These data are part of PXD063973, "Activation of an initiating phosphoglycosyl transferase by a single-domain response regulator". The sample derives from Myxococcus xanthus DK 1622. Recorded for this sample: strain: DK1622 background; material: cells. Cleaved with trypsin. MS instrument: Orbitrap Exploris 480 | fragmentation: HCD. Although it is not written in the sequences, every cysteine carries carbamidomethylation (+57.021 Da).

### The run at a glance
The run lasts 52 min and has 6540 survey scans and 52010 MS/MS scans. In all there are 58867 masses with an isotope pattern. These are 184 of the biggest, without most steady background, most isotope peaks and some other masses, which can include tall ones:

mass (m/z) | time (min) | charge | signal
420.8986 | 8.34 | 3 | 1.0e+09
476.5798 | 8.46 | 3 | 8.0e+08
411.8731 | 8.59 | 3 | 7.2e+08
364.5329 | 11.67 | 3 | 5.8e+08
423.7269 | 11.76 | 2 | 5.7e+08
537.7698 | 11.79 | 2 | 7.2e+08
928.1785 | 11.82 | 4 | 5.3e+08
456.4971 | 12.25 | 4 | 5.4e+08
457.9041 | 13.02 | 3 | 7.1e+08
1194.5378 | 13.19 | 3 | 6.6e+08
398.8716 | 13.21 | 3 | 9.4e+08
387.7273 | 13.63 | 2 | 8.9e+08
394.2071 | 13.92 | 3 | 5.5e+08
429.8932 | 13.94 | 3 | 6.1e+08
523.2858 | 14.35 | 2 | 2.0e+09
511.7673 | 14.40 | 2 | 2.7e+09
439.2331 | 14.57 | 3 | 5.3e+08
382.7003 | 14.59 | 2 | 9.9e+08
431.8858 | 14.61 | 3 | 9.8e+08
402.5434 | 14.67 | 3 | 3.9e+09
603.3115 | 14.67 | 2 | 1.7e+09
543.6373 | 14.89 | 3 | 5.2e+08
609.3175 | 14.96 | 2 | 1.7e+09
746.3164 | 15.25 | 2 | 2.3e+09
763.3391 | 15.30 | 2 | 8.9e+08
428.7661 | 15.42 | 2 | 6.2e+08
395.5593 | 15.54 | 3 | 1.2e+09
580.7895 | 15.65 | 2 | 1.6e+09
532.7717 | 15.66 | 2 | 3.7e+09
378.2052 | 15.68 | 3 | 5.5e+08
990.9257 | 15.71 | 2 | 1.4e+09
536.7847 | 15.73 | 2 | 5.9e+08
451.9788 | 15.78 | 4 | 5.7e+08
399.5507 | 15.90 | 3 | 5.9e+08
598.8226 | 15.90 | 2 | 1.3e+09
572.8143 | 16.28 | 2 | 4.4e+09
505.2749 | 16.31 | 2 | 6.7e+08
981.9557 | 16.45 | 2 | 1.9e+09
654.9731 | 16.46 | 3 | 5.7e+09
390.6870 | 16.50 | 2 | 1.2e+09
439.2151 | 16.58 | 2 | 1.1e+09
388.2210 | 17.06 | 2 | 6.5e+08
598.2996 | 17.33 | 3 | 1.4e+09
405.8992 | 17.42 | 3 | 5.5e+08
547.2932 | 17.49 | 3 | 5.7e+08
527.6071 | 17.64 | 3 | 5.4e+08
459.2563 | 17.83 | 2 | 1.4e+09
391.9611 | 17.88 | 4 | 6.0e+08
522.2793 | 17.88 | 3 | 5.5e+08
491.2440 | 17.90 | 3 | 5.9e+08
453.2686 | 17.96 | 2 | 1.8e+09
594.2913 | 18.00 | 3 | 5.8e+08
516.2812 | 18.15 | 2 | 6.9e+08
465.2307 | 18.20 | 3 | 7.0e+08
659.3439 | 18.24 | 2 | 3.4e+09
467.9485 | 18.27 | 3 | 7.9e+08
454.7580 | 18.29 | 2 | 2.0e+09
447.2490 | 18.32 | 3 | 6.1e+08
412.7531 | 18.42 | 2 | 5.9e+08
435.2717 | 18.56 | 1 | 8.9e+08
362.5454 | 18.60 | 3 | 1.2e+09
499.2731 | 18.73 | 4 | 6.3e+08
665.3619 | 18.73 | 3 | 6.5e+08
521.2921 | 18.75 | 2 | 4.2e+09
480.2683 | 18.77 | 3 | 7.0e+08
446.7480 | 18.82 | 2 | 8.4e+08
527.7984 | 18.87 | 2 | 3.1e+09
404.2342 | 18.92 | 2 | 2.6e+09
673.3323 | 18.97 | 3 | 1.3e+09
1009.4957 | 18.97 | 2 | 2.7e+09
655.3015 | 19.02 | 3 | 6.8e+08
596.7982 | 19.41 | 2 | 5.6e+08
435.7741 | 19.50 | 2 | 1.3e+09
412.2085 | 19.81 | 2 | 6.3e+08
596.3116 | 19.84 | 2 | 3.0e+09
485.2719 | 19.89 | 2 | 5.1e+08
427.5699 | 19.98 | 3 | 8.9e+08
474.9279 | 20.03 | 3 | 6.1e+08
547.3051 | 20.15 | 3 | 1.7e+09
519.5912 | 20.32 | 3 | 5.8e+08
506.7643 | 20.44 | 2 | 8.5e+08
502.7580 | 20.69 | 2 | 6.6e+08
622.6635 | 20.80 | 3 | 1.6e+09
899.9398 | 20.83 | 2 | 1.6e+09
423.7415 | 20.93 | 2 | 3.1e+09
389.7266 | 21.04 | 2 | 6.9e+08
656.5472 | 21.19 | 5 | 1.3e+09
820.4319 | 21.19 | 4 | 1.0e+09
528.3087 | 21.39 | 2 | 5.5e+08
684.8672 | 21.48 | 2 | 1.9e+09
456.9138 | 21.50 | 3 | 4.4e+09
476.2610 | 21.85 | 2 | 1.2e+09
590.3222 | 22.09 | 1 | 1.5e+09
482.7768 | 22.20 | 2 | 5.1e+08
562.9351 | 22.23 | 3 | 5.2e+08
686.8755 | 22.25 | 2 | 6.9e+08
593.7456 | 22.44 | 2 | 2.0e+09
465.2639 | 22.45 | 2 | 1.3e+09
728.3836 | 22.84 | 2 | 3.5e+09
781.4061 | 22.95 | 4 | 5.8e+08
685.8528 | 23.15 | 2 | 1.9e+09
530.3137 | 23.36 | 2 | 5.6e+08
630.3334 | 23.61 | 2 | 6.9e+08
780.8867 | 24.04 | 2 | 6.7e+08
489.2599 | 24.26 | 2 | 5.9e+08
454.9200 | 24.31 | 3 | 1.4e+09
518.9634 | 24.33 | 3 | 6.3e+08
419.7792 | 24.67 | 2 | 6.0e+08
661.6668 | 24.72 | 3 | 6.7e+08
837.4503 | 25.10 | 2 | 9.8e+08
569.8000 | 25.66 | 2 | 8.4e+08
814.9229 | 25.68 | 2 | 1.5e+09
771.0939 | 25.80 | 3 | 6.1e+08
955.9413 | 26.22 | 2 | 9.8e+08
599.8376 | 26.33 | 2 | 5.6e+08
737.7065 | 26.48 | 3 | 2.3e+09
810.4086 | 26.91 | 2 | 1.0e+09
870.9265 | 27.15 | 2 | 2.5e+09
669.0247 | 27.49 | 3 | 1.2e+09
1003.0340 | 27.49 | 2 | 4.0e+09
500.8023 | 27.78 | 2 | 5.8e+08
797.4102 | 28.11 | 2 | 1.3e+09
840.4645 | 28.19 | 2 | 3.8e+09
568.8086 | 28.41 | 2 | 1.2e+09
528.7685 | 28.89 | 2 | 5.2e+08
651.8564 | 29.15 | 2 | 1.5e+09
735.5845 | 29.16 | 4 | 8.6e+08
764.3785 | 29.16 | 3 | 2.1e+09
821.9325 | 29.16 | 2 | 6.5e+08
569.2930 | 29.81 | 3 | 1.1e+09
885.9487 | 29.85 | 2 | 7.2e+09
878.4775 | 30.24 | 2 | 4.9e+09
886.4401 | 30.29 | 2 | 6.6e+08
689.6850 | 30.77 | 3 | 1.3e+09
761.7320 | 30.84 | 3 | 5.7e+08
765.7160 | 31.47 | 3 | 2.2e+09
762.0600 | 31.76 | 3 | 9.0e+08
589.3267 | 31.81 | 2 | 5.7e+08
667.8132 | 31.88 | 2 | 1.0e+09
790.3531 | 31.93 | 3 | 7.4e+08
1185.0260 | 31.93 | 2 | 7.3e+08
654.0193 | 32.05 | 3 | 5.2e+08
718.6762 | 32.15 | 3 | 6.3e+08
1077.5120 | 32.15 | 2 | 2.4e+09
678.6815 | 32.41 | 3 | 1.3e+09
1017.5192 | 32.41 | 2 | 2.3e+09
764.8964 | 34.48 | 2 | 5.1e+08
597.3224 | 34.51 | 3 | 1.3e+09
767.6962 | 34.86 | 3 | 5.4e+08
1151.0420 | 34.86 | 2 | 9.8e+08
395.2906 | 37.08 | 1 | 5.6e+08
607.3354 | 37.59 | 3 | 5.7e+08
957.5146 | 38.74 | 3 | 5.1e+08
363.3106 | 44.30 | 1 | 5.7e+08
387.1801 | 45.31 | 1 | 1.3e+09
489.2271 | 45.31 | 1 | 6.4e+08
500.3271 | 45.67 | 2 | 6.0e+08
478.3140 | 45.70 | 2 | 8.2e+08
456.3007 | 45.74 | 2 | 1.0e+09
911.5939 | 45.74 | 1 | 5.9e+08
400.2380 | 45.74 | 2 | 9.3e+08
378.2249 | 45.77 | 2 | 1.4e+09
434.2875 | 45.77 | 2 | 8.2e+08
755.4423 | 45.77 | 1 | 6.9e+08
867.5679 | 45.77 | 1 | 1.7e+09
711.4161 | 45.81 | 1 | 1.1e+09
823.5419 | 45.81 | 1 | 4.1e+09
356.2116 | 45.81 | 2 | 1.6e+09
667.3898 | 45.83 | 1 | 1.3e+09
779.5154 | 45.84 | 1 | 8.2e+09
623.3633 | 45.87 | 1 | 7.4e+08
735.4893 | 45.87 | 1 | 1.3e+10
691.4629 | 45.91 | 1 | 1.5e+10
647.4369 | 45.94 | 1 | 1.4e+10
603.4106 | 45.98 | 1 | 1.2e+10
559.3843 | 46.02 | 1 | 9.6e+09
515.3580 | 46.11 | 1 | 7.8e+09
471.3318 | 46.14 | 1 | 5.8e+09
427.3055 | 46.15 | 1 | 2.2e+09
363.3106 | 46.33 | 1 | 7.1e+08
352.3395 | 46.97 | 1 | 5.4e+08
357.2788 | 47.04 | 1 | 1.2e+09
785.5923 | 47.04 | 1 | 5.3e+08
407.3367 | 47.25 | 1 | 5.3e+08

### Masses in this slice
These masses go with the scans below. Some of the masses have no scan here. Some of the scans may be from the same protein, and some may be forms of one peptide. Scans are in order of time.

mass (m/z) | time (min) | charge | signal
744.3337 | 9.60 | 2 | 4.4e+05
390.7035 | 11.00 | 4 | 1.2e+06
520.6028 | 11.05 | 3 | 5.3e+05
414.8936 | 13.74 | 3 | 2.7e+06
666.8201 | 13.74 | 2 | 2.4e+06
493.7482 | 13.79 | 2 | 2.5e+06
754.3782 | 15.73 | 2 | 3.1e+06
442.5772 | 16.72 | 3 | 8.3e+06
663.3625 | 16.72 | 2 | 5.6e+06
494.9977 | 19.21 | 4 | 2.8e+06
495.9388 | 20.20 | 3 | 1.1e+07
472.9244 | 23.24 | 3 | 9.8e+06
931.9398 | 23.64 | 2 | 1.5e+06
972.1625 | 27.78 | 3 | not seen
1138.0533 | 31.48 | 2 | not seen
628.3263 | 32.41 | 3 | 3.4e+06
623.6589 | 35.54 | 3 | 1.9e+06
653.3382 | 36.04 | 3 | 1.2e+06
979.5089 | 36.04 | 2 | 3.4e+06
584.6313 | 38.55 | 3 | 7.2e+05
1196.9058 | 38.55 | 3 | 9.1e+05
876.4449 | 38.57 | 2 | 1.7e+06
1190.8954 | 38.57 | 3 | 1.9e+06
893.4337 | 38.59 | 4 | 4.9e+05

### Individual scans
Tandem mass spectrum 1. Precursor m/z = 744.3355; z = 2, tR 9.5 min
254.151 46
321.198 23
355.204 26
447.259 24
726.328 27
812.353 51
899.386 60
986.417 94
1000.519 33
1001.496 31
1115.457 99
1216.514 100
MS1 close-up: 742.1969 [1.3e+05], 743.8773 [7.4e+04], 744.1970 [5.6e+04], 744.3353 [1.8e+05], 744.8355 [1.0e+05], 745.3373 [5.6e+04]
Marked peaks: 812.353 y7+, 899.386 y8+, 986.417 y9+, 1115.457 y10+, 1216.514 y11+, 254.151 b3-H2O+
Interpretation: ATVTESSSYSQGDR
Certainty: 90%

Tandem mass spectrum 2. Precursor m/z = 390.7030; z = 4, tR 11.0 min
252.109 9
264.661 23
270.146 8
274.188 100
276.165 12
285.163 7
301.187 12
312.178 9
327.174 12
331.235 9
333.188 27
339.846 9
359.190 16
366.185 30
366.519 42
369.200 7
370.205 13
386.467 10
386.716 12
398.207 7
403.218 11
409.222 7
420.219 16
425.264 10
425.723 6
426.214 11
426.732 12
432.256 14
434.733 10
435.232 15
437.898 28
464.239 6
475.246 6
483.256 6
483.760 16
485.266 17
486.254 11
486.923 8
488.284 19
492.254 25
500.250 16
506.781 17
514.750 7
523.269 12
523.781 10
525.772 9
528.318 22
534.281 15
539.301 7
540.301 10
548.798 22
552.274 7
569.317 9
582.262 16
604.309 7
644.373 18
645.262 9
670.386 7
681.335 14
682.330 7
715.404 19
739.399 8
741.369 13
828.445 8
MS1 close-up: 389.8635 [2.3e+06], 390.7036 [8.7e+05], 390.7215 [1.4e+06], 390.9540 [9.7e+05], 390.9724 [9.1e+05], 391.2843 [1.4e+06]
Marked peaks: 333.188 y3+, 432.256 y4+, 569.317 y5+, 285.163 y5++, 741.369 y7+, 435.232 y8++, 492.254 y9++, 548.798 y10++, 437.898 y12+++, 486.923 y13+++, 483.256 y9-H2O++, 604.309 y11-NH3++
Interpretation: TFSQINKGDHVTGR
Certainty: 99%
Probably co-isolated: TTNHAGVVDVR/3 at m/z 390.21, with 274.188 y2+, 488.284 y4+, 582.262 b6+, 644.373 y6+, 681.335 b7+

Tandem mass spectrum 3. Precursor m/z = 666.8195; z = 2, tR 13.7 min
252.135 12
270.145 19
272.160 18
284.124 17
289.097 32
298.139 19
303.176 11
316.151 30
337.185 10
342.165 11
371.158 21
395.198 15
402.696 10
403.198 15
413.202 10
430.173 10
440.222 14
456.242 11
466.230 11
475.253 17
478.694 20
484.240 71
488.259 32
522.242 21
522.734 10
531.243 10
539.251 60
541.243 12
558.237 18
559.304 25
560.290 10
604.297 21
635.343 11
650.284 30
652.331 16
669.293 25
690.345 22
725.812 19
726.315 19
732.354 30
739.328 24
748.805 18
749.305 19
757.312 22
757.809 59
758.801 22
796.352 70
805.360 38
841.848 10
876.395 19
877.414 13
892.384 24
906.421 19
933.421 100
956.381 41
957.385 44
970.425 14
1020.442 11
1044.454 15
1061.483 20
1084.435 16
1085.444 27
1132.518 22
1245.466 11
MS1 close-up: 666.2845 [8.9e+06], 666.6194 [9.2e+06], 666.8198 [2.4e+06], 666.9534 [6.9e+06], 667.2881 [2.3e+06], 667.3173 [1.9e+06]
Marked peaks: 303.176 y3+, 488.259 y5+, 559.304 y6+, 690.345 y7+, 805.360 y8+, 876.395 y9+, 933.421 y10+, 1061.483 y11+, 531.243 y11++, 1132.518 y12+, 272.160 b3+, 1044.454 y11-NH3+, 522.242 y11-H2O++, 522.734 y11-NH3++, 440.222 b5-NH3+, 757.312 b8-NH3+
Interpretation: SLAQGADMAGQGAR
Certainty: 99%
Probably co-isolated: ISDPAPATCGACGAEGSM(ox)TK/3 at m/z 666.28, with 316.151 b3+, 395.198 y3+, 413.202 b4+, 484.240 b5+, 539.251 y5+, 652.331 b7+, 739.328 y7+, 796.352 y8+, 956.381 y9+, 970.425 b10+, 1084.435 y11+

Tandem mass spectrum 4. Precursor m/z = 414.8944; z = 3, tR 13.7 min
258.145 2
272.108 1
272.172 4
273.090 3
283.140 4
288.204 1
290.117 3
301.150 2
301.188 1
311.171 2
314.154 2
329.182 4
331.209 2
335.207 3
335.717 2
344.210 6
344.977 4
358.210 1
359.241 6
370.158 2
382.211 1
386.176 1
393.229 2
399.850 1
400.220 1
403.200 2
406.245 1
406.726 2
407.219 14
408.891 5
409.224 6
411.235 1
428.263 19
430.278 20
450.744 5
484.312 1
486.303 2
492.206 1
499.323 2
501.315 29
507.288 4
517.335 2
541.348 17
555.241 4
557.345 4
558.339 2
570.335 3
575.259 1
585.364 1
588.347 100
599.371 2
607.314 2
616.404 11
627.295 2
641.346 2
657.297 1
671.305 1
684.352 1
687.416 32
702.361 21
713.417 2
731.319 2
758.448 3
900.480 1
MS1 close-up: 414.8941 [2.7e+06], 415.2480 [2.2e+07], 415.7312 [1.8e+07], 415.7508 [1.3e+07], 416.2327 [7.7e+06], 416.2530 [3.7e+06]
Marked peaks: 358.210 y3+, 486.303 y4+, 557.345 y5+, 335.717 y6++, 393.229 y7++, 900.480 y8+, 450.744 y8++, 507.288 y9++, 555.241 b5-H2O+, 408.891 precursor-H2O+++, 409.224 precursor-NH3+++
Interpretation: QTLDDIAKNPK
Certainty: 90%
Probably co-isolated: AAVSAAIAR/2 at m/z 415.25, with 329.182 b4+, 359.241 y3+, 400.220 b5+, 430.278 y4+, 501.315 y5+, 588.347 y6+, 687.416 y7+

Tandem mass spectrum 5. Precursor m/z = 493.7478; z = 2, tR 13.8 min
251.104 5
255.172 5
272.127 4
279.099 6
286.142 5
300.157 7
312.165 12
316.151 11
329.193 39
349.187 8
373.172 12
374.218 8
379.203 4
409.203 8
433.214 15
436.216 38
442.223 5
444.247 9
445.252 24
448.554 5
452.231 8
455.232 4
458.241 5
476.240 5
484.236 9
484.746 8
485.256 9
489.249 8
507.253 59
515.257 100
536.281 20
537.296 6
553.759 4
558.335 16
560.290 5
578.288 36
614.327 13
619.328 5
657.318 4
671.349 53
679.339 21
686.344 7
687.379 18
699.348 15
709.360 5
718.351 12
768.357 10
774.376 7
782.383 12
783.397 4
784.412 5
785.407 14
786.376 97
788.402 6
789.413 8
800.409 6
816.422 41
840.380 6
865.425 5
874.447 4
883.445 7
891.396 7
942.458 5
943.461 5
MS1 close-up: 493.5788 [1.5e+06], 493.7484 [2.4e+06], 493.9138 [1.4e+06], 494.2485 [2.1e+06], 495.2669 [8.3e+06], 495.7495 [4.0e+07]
Marked peaks: 329.193 y3+, 458.241 y4+, 515.257 y5+, 614.327 y6+, 671.349 y7+, 786.376 y8+, 316.151 b3+, 373.172 b4+, 312.165 y3-NH3+, 484.746 precursor-H2O++, 272.127 internal DGV, 286.142 internal LDG
Interpretation: SLDGVGEPGR
Certainty: 99%
Probably co-isolated: VHGLEYTTAASSSR/3 at m/z 493.58, with 436.216 y4+, 507.253 y5+, 536.281 b5+, 578.288 y6+, 679.339 y7+, 699.348 b6+

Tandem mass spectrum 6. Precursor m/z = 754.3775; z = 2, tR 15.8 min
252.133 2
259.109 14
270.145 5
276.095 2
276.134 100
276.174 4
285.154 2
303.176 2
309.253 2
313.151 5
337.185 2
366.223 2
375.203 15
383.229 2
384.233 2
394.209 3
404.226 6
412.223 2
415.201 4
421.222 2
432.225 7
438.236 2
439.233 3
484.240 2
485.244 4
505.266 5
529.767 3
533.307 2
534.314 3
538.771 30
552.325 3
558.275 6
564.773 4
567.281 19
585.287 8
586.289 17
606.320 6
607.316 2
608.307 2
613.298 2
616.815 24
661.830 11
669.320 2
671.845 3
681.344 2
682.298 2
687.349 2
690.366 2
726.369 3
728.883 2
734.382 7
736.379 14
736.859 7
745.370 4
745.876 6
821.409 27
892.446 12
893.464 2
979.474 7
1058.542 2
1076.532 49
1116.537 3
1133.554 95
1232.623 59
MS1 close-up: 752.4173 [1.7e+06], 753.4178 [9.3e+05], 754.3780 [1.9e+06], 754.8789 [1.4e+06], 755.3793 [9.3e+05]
Marked peaks: 303.176 y2+, 404.226 y3+, 505.266 y4+, 606.320 y5+, 734.382 y6+, 821.409 y7+, 892.446 y8+, 979.474 y9+, 1076.532 y10+, 538.771 y10++, 1133.554 y11+, 567.281 y11++, 1232.623 y12+, 616.815 y12++, 276.134 b2+, 375.203 b3+, 432.225 b4+, 687.349 b7+, 529.767 y10-H2O++, 1116.537 y11-NH3+, 558.275 y11-H2O++, 608.307 y12-NH3++, 671.845 y13-H2O++, 259.109 b2-NH3+, 415.201 b4-NH3+, 745.370 precursor-H2O++, 285.154 internal QVG, 313.151 internal GPSA, 745.876 precursor-H2O++ 13C
Interpretation: FQVGPSASQTTTQR
Certainty: 99%

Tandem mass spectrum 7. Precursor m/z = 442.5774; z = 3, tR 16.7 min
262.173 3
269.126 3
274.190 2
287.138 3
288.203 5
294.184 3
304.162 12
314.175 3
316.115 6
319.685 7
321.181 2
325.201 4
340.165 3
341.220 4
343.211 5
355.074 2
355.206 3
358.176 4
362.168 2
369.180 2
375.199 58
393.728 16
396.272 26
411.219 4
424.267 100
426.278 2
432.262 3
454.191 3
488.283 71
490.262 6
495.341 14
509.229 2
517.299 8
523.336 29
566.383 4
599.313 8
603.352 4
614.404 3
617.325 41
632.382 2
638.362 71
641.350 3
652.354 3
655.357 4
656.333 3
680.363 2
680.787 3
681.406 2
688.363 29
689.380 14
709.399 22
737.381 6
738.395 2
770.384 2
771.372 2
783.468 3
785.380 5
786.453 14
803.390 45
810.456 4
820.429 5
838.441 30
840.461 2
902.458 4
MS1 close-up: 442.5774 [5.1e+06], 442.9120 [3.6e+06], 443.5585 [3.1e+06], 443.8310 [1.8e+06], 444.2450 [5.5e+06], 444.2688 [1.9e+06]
Marked peaks: 304.162 y2+, 375.199 y3+, 488.283 y4+, 617.325 y5+, 688.363 y6+, 803.390 y7+, 902.458 y8+, 325.201 b3+, 424.267 b4+, 523.336 b5+, 262.173 b5++, 638.362 b6+, 319.685 b6++, 709.399 b7+, 355.206 b7++, 838.441 b8+, 287.138 y2-NH3+, 358.176 y3-NH3+, 599.313 y5-H2O+, 785.380 y7-H2O+, 820.429 b8-H2O+, 396.272 a4+, 495.341 a5+, 681.406 a7+, 316.115 internal DAE
Interpretation: RAPVVDAELAER
Certainty: 99%

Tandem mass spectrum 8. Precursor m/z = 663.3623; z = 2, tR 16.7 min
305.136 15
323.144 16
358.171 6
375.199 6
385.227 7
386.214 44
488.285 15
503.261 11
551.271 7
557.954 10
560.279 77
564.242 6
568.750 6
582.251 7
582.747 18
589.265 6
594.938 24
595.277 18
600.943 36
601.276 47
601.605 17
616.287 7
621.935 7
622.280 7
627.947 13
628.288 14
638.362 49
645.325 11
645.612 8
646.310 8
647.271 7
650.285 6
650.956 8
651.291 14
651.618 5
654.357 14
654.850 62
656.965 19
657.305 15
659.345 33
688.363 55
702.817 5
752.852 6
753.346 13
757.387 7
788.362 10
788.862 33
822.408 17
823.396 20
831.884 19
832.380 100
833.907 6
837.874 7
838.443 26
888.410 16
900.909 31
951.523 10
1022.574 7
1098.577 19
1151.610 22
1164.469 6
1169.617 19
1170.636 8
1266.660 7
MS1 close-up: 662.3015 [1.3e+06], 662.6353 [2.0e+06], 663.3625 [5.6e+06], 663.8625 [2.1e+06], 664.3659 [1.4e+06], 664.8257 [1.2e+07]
Same neutral mass as scan 7, in a different charge state and at about the same time. The peaks in common include that scan's b6+, b8+, y3+, y4+ and y6+.
Marked peaks: 375.199 y3+, 488.285 y4+, 688.363 y6+, 1098.577 y10+, 1169.617 y11+, 638.362 b6+, 838.443 b8+, 951.523 b9+, 1022.574 b10+, 1151.610 b11+, 358.171 y3-NH3+, 654.357 precursor-H2O++, 654.850 precursor-NH3++
Interpretation: RAPVVDAELAER
Certainty: 99%

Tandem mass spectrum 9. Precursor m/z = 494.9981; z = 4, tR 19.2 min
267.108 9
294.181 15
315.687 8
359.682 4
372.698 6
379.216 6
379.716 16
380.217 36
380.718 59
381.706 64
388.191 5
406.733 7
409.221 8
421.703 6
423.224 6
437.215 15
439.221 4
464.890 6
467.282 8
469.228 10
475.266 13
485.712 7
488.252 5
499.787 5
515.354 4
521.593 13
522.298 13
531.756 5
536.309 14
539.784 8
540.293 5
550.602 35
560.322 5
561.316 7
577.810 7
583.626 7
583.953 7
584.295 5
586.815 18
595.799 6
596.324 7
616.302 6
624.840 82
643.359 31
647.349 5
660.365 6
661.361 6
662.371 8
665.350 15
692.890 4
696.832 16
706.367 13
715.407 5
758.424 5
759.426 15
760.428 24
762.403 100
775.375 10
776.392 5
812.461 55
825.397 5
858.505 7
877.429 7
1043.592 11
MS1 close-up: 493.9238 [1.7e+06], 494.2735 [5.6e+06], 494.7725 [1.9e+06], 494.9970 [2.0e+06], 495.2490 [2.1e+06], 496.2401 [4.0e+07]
Marked peaks: 315.687 y5++, 531.756 y9++, 595.799 y10++, 696.832 y12++, 464.890 y12+++, 521.593 y14+++, 825.397 y15++, 550.602 y15+++, 583.626 y16+++
Interpretation: EVVSGLSDKDMADADRLR
Certainty: 90%

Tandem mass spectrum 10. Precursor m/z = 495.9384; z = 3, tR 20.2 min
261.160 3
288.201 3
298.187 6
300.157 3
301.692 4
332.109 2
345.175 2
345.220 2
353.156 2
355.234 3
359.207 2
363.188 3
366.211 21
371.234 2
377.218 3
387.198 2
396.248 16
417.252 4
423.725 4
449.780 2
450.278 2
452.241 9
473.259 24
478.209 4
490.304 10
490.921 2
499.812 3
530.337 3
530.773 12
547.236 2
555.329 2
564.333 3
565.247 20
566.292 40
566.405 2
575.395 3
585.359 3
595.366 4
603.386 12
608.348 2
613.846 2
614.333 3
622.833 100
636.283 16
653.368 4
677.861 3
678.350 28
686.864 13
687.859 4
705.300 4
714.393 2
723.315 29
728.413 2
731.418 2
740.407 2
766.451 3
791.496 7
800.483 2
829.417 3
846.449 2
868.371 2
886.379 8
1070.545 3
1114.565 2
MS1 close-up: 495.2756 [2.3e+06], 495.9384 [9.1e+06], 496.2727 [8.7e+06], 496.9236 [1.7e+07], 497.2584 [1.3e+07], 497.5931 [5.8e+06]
Marked peaks: 301.692 y5++, 731.418 y6+, 366.211 y6++, 846.449 y7+, 423.725 y7++, 473.259 y8++, 530.773 y9++, 566.292 y10++, 622.833 y11++, 686.864 y12++, 355.234 b3+, 714.393 y6-NH3+, 829.417 y7-NH3+, 677.861 y12-H2O++, 678.350 y12-NH3++, 300.157 internal LAD
Interpretation: LQLADVDEATVRR
Certainty: 99%
Probably co-isolated: TKFILYSASDESK/3 at m/z 496.92, with 363.188 y3+, 377.218 b3+, 490.304 b4+, 565.247 y5+, 603.386 b5+, 636.283 y6+, 723.315 y7+, 766.451 b6+, 886.379 y8+

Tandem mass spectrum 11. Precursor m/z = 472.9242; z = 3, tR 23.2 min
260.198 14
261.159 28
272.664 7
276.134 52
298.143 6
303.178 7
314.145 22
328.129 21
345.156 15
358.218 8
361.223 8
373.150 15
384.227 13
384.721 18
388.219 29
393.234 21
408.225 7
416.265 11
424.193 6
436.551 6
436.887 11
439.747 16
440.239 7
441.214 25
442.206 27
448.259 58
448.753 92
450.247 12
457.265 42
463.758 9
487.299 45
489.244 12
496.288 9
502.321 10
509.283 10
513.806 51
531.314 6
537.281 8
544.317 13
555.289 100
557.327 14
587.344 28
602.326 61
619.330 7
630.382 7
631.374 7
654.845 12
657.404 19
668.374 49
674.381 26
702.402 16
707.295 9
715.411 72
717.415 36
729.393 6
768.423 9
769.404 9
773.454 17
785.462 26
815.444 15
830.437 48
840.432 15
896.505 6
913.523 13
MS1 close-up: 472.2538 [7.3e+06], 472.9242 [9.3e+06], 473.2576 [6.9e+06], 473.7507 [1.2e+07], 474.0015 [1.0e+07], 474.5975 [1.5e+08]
Marked peaks: 388.219 y4+, 544.317 y5+, 272.664 y5++, 657.404 y6+, 785.462 y7+, 393.234 y7++, 913.523 y8+, 457.265 y8++, 513.806 y9++, 587.344 y10++, 384.227 y7-H2O++, 384.721 y7-NH3++, 448.259 y8-H2O++, 448.753 y8-NH3++, 373.150 b3-H2O+, 555.289 b9-NH3++
Interpretation: ENFLQQLRPGSK
Certainty: 99%

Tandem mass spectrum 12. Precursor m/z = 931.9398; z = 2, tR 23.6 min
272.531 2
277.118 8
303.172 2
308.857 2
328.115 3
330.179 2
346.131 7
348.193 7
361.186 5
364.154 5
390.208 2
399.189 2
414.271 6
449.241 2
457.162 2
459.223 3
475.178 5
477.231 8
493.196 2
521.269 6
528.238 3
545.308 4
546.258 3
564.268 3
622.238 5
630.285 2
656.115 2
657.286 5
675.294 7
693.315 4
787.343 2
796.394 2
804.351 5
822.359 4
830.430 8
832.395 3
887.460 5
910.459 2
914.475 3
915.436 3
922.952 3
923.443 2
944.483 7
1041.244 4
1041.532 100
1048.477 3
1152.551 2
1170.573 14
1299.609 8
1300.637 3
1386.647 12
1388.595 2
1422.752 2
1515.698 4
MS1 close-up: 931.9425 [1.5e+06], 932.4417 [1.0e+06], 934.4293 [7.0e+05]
Marked peaks: 361.186 y3+, 545.308 y5+, 830.430 y8+, 887.460 y9+, 944.483 y10+, 1041.532 y11+, 521.269 y11++, 1170.573 y12+, 1299.609 y13+, 1386.647 y14+, 1515.698 y15+, 348.193 b3+, 477.231 b4+, 564.268 b5+, 693.315 b6+, 822.359 b7+, 1152.551 y12-H2O+, 330.179 b3-H2O+, 459.223 b4-H2O+, 546.258 b5-H2O+, 675.294 b6-H2O+, 804.351 b7-H2O+, 449.241 a4+, 922.952 precursor-H2O++, 923.443 precursor-NH3++, 277.118 internal FE, 364.154 internal FES, 493.196 internal FESE
Interpretation: SIFESEEPGGPSTAIDAR
Certainty: 99%

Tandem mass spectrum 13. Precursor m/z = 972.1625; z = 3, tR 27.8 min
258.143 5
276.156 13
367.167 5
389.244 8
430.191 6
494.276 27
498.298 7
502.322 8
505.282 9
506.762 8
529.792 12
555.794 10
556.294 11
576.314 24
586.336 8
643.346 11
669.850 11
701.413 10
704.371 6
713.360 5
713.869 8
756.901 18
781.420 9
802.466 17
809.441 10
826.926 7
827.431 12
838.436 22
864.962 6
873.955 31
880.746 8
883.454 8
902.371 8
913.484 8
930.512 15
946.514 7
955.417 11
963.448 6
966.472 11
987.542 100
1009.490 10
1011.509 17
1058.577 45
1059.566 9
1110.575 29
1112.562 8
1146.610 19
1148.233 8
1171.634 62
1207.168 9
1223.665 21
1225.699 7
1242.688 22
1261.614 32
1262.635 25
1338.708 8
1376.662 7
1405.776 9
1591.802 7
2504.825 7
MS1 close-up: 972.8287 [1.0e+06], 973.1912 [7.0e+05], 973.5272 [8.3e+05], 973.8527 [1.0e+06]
Marked peaks: 276.156 y2+, 389.244 y3+, 502.322 y4+, 701.413 y6+, 802.466 y7+, 930.512 y8+, 1059.566 y9+, 1146.610 y10+, 1261.614 y11+, 498.298 b4+, 781.420 b7+, 1011.509 b9+, 1110.575 b10+, 555.794 b10++, 1223.665 b11+, 1338.708 b12+, 669.850 b12++, 713.360 b13++, 826.926 b15++, 258.143 y2-H2O+, 913.484 y8-NH3+, 704.371 b13-H2O++, 430.191 internal IDSN, 556.294 b10++ 13C, 827.431 b15++ 13C
Interpretation: VELRPGETEVIDSNLDSEQTAQLLEK as its M+1 isotope
Certainty: 99%

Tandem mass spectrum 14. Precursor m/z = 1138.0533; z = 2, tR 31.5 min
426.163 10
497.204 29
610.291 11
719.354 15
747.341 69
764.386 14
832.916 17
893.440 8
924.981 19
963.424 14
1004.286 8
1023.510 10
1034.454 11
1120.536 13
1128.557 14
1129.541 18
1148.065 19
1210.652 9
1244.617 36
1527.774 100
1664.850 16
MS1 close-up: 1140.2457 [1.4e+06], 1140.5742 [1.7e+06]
Marked peaks: none
Interpretation: none found

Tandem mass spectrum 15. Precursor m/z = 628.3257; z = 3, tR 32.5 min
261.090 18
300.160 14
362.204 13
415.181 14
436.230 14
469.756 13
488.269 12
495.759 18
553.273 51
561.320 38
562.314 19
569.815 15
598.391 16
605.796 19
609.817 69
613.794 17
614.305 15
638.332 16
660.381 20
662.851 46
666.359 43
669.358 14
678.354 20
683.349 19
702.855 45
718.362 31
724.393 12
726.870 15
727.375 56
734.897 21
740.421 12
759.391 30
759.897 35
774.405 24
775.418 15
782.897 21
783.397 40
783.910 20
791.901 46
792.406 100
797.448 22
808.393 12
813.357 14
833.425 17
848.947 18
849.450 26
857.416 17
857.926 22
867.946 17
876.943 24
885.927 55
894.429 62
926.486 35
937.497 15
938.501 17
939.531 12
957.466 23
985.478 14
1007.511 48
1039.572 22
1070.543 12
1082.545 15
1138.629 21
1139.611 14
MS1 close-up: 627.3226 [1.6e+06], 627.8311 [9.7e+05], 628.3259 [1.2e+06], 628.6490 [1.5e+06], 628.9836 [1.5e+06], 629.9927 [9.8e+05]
Marked peaks: 734.897 y13++, 792.406 y14++, 848.947 y15++, 300.160 b3+, 415.181 b4+, 638.332 b12++, 702.855 b13++, 759.391 b14++, 727.375 y6-H2O+, 783.397 y14-H2O++, 783.910 y14-NH3++, 759.897 b14++ 13C, 849.450 y15++ 13C
Interpretation: DALDQGRPLTAHELFSL
Certainty: 65%

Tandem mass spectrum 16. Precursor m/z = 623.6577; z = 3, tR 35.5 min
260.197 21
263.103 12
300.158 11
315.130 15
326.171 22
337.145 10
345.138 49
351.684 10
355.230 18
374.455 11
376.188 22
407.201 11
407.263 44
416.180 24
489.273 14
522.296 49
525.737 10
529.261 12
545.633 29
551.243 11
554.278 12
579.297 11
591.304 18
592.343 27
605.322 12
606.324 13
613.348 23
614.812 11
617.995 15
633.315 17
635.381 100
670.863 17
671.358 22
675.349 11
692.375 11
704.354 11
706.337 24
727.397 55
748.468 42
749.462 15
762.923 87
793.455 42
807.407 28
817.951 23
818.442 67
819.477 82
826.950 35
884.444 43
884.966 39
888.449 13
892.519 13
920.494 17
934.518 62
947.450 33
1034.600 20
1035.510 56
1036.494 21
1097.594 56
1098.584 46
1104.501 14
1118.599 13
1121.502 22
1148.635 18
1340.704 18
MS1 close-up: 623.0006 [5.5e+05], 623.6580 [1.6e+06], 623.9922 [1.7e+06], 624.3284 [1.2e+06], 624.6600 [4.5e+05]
Marked peaks: 260.197 y2+, 407.263 y3+, 522.296 y4+, 635.381 y5+, 748.468 y6+, 934.518 y8+, 1097.594 y9+, 613.348 y10++, 1340.704 y11+, 670.863 y11++, 727.397 y12++, 762.923 y13++, 826.950 y14++, 884.444 y15++, 345.138 b3+, 416.180 b4+, 529.261 b5+, 525.737 b9++, 1121.502 b10+, 817.951 y14-H2O++, 818.442 y14-NH3++, 1104.501 b10-NH3+, 617.995 precursor-NH3+++, 263.103 internal DF, 300.158 internal AID, 315.130 internal DQA, 376.188 internal IDF, 489.273 internal IIDF
Interpretation: TDQAIDKYDAIIDFLK
Certainty: 99%

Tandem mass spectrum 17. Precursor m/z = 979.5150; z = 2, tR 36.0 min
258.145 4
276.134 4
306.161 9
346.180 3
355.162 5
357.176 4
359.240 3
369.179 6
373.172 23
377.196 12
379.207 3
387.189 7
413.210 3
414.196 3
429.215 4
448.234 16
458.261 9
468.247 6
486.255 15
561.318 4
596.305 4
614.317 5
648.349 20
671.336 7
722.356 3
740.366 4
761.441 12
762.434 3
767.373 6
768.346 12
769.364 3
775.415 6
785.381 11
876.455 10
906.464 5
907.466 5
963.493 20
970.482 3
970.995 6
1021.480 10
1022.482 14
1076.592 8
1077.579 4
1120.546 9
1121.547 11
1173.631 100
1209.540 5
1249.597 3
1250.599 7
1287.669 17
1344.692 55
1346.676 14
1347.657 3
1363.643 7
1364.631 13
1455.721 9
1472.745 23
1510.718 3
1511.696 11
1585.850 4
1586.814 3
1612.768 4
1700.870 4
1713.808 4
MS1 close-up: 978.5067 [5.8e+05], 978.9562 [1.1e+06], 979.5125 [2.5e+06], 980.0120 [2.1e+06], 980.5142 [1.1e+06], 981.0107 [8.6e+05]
Marked peaks: 306.161 y2+, 377.196 y3+, 448.234 y4+, 561.318 y5+, 648.349 y6+, 761.441 y7+, 876.455 y8+, 963.493 y9+, 1076.592 y10+, 1173.631 y11+, 1287.669 y12+, 1344.692 y13+, 1472.745 y14+, 1585.850 y15+, 1700.870 y16+, 258.145 b3+, 373.172 b4+, 486.255 b5+, 614.317 b6+, 671.336 b7+, 785.381 b8+, 1455.721 y14-NH3+, 355.162 b4-H2O+, 468.247 b5-H2O+, 596.305 b6-H2O+, 767.373 b8-H2O+, 768.346 b8-NH3+, 458.261 a5+, 970.995 precursor-NH3++, 357.176 internal DLQ, 414.196 internal DLQG
Interpretation: SAVDLQGNPLSDISLAAMR
Certainty: 90%

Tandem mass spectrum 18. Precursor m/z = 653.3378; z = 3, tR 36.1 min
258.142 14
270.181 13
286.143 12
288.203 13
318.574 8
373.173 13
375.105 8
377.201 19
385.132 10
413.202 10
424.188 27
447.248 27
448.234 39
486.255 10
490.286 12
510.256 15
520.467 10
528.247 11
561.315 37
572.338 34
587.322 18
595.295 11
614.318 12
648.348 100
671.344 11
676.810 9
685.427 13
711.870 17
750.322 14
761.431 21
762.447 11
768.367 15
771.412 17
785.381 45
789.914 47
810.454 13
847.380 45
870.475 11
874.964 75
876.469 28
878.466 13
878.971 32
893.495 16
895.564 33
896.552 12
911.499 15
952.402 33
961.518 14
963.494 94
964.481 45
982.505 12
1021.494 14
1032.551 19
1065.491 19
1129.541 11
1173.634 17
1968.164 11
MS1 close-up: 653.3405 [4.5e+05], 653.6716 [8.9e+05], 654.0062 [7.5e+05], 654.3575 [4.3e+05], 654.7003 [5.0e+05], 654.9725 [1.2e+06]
The same neutral mass as scan 17, at another charge and at about the same time. Shared peaks include that scan's y3+, y4+, y5+, y6+, y7+, y8+, y9+ and y11+.
Marked peaks: 377.201 y3+, 448.234 y4+, 561.315 y5+, 648.348 y6+, 761.431 y7+, 876.469 y8+, 963.494 y9+, 1173.634 y11+, 587.322 y11++, 258.142 b3+, 373.173 b4+, 486.255 b5+, 614.318 b6+, 671.344 b7+, 785.381 b8+, 768.367 b8-NH3+, 286.143 internal AVD, 413.202 internal PLSD
Interpretation: SAVDLQGNPLSDISLAAMR
Certainty: 99%

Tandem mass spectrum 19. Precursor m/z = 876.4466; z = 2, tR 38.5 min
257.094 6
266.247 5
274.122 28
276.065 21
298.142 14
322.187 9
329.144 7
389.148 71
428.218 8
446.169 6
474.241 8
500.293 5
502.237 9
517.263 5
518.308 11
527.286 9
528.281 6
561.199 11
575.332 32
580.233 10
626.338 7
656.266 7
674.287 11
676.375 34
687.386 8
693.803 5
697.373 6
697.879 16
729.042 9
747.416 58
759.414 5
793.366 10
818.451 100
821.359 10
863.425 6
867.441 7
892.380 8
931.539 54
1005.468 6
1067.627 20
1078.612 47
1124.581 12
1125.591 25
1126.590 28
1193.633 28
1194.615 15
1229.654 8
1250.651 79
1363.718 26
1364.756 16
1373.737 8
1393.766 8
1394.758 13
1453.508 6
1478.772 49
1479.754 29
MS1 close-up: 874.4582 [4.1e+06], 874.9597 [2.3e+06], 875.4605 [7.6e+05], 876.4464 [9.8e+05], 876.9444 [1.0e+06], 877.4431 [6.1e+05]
Marked peaks: 322.187 y2+, 518.308 y4+, 575.332 y5+, 676.375 y6+, 747.416 y7+, 818.451 y8+, 931.539 y9+, 1078.612 y10+, 1193.633 y11+, 1250.651 y12+, 1363.718 y13+, 1478.772 y14+, 274.122 b2+, 389.148 b3+, 502.237 b4+, 674.287 b6+, 821.359 b7+, 1005.468 b9+, 656.266 b6-H2O+, 474.241 a4+, 867.441 precursor-H2O++, 276.065 internal CD, 446.169 internal CDLG
Interpretation: LCDLGDFLAATGPVFR
Certainty: 99%

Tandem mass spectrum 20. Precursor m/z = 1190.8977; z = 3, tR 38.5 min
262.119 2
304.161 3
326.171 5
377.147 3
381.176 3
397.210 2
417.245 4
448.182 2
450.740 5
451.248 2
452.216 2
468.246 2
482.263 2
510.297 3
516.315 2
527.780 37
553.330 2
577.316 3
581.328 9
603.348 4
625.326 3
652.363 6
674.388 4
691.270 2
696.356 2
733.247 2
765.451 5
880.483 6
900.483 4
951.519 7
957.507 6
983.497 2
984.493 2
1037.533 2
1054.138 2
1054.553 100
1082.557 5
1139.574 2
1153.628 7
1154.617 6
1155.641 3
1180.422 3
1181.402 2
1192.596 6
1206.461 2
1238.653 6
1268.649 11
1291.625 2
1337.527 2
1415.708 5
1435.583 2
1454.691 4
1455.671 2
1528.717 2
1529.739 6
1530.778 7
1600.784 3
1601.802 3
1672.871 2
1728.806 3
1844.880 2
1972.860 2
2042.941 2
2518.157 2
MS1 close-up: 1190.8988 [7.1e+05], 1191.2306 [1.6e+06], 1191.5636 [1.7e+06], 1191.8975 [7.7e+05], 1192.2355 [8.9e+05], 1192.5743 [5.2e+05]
Marked peaks: 304.161 y2+, 417.245 y3+, 516.315 y4+, 603.348 y5+, 674.388 y6+, 900.483 y8+, 450.740 y8++, 957.507 y9+, 1054.553 y10+, 527.780 y10++, 1153.628 y11+, 577.316 y11++, 1268.649 y12+, 1415.708 y13+, 1529.739 y14+, 1600.784 y15+, 482.263 b5+, 581.328 b6+, 652.363 b7+, 765.451 b8+, 880.483 b9+, 951.519 b10+, 1082.557 b11+, 1139.574 b12+, 1238.653 b13+, 1037.533 y10-NH3+, 262.119 internal NF, 326.171 internal PEV, 377.147 internal NFD, 381.176 internal PGPE, 397.210 internal APEV, 448.182 internal ANFD, 452.216 internal PGPEA
Interpretation: ALAPEVALDAMGVCEAEGDAANFDVPGPEASVLER
Certainty: 99%

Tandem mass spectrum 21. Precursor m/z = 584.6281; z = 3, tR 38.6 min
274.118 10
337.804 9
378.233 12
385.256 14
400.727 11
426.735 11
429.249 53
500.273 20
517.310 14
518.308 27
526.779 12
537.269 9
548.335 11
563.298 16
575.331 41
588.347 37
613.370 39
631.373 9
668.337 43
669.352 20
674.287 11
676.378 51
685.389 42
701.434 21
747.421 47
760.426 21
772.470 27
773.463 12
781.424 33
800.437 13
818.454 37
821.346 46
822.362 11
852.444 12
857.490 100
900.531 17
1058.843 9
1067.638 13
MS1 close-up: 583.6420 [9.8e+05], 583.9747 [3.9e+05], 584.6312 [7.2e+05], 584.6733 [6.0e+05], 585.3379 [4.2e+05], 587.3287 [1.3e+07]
The same neutral mass as scan 19, at another charge and at about the same time. Recurring here: that scan's b2+, b6+, b7+, y4+, y5+, y6+, y7+ and y8+.
Marked peaks: 518.308 y4+, 575.331 y5+, 676.378 y6+, 747.421 y7+, 818.454 y8+, 274.118 b2+, 674.287 b6+, 821.346 b7+, 800.437 y8-H2O+, 400.727 y8-H2O++
Interpretation: LCDLGDFLAATGPVFR
Certainty: 99%
Probably co-isolated: RDDLPALAQALAQTLR/3 at m/z 584.66, with 517.310 y4+, 588.347 y5+, 668.337 b6+, 701.434 y6+, 772.470 y7+, 781.424 b7+, 900.531 y8+

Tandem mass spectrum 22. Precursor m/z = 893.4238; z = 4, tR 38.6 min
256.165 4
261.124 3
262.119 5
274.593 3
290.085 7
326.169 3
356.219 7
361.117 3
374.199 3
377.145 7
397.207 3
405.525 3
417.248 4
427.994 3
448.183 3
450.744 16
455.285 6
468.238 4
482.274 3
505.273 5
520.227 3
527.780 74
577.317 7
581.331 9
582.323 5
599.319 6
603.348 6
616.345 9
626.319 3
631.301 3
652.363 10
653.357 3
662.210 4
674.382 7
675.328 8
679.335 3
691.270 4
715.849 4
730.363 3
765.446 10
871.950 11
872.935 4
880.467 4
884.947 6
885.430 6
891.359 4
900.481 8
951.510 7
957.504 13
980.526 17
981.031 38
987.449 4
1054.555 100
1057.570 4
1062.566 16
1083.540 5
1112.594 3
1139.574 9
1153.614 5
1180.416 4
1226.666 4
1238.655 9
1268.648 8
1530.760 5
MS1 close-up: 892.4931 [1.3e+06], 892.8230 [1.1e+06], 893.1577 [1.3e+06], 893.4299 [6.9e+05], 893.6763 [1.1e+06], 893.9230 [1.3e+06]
The same neutral mass as scan 20, at another charge and at about the same time. Recurring here: scan 20's y8+, y8++, y9+, y10+, y10++, y11+, y11++ and y12+.
Marked peaks: 417.248 y3+, 603.348 y5+, 674.382 y6+, 900.481 y8+, 450.744 y8++, 957.504 y9+, 1054.555 y10+, 527.780 y10++, 1153.614 y11+, 577.317 y11++, 1268.648 y12+, 256.165 b3+, 581.331 b6+, 652.363 b7+, 765.446 b8+, 880.467 b9+, 951.510 b10+, 1139.574 b12+, 1238.655 b13+, 626.319 y12-NH3++, 885.430 y17-NH3++, 262.119 internal NF, 326.169 internal PEV, 361.117 internal CEA, 377.145 internal NFD, 397.207 internal APEV, 448.183 internal ANFD
Interpretation: ALAPEVALDAMGVCEAEGDAANFDVPGPEASVLER
Certainty: 90%

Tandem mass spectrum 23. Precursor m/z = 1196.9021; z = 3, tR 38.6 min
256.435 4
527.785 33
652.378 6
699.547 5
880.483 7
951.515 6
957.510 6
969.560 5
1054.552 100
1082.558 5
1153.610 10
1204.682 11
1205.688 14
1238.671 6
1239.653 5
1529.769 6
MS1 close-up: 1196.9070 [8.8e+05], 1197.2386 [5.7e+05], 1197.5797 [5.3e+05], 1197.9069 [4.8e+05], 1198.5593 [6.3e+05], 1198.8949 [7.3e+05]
Marked peaks: 957.510 y9+, 1054.552 y10+, 527.785 y10++, 1153.610 y11+, 1529.769 y14+, 652.378 b7+, 880.483 b9+, 951.515 b10+
Interpretation: ALAPEVALDAM(ox)GVCEAEGDAANFDVPGPEASVLER as its M+2 isotope
Certainty: 60%

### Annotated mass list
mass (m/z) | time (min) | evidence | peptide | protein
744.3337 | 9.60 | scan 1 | ATVTESSSYSQGDR | Uncharacterized protein (Q1DAI4)
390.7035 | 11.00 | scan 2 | TFSQINKGDHVTGR | Uncharacterized protein (Q1DAI4)
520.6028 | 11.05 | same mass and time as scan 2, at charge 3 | TFSQINKGDHVTGR | Uncharacterized protein (Q1DAI4)
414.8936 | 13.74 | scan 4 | QTLDDIAKNPK | Uncharacterized protein (Q1DAI4)
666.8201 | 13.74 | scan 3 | SLAQGADMAGQGAR | Uncharacterized protein (Q1DAI4)
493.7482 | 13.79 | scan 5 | SLDGVGEPGR | Uncharacterized protein (Q1DAI4)
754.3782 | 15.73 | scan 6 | FQVGPSASQTTTQR | Uncharacterized protein (Q1DAI4)
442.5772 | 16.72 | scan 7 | RAPVVDAELAER | Uncharacterized protein (Q1D4F9)
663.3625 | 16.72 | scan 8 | RAPVVDAELAER | Uncharacterized protein (Q1D4F9)
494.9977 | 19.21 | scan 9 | EVVSGLSDKDMADADRLR | lysS
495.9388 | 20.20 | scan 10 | LQLADVDEATVRR | Uncharacterized protein (Q1D4F9)
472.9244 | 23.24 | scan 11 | ENFLQQLRPGSK | Uncharacterized protein (Q1D4F9)
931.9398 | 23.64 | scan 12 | SIFESEEPGGPSTAIDAR | Uncharacterized protein (Q1DAI4)
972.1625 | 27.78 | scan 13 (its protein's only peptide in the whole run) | VELRPGETEVIDSNLDSEQTAQLLEK as its M+1 isotope | DUF4230 domain-containing protein (Q1CYS1) (rests on one peptide)
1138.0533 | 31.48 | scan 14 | unknown | -
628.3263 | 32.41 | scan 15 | DALDQGRPLTAHELFSL (uncertain) | Uncharacterized protein (Q1D4F9), if the peptide is right
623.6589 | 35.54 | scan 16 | TDQAIDKYDAIIDFLK | Type 3 secretion system ATPase (Q1D9L1)
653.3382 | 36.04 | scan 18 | SAVDLQGNPLSDISLAAMR | Uncharacterized protein (Q1D4F9)
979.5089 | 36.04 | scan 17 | SAVDLQGNPLSDISLAAMR | Uncharacterized protein (Q1D4F9)
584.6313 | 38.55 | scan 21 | LCDLGDFLAATGPVFR | lysS
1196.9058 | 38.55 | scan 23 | ALAPEVALDAM(ox)GVCEAEGDAANFDVPGPEASVLER as its M+2 isotope (uncertain) | Uncharacterized protein (Q1D4F9), if the peptide is right
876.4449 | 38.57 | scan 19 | LCDLGDFLAATGPVFR | lysS
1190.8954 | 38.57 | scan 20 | ALAPEVALDAMGVCEAEGDAANFDVPGPEASVLER | Uncharacterized protein (Q1D4F9)
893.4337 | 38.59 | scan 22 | ALAPEVALDAMGVCEAEGDAANFDVPGPEASVLER | Uncharacterized protein (Q1D4F9)

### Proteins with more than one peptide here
- Scans 1, 2, 3, 4, 5, 6 and 12: 7 peptides of Uncharacterized protein (MXAN_2112, Q1DAI4). These scans cover residues 290-303, 318-327, 414-424, 480-497, 527-540, 552-565 and 600-613 of its 1124 residues.
- Scans 7, 8, 10, 11, 17, 18, 20 and 22: 5 peptides of Uncharacterized protein (MXAN_4289, Q1D4F9). These scans cover residues 33-51, 174-186, 353-387 and 444-467 of its 496 residues. Scans 15 and 23 may belong here too.
- Scans 9, 19 and 21: 2 peptides of Lysine--tRNA ligase (lysS, Q1D380). These scans cover residues 121-136 and 341-358 of its 517 residues.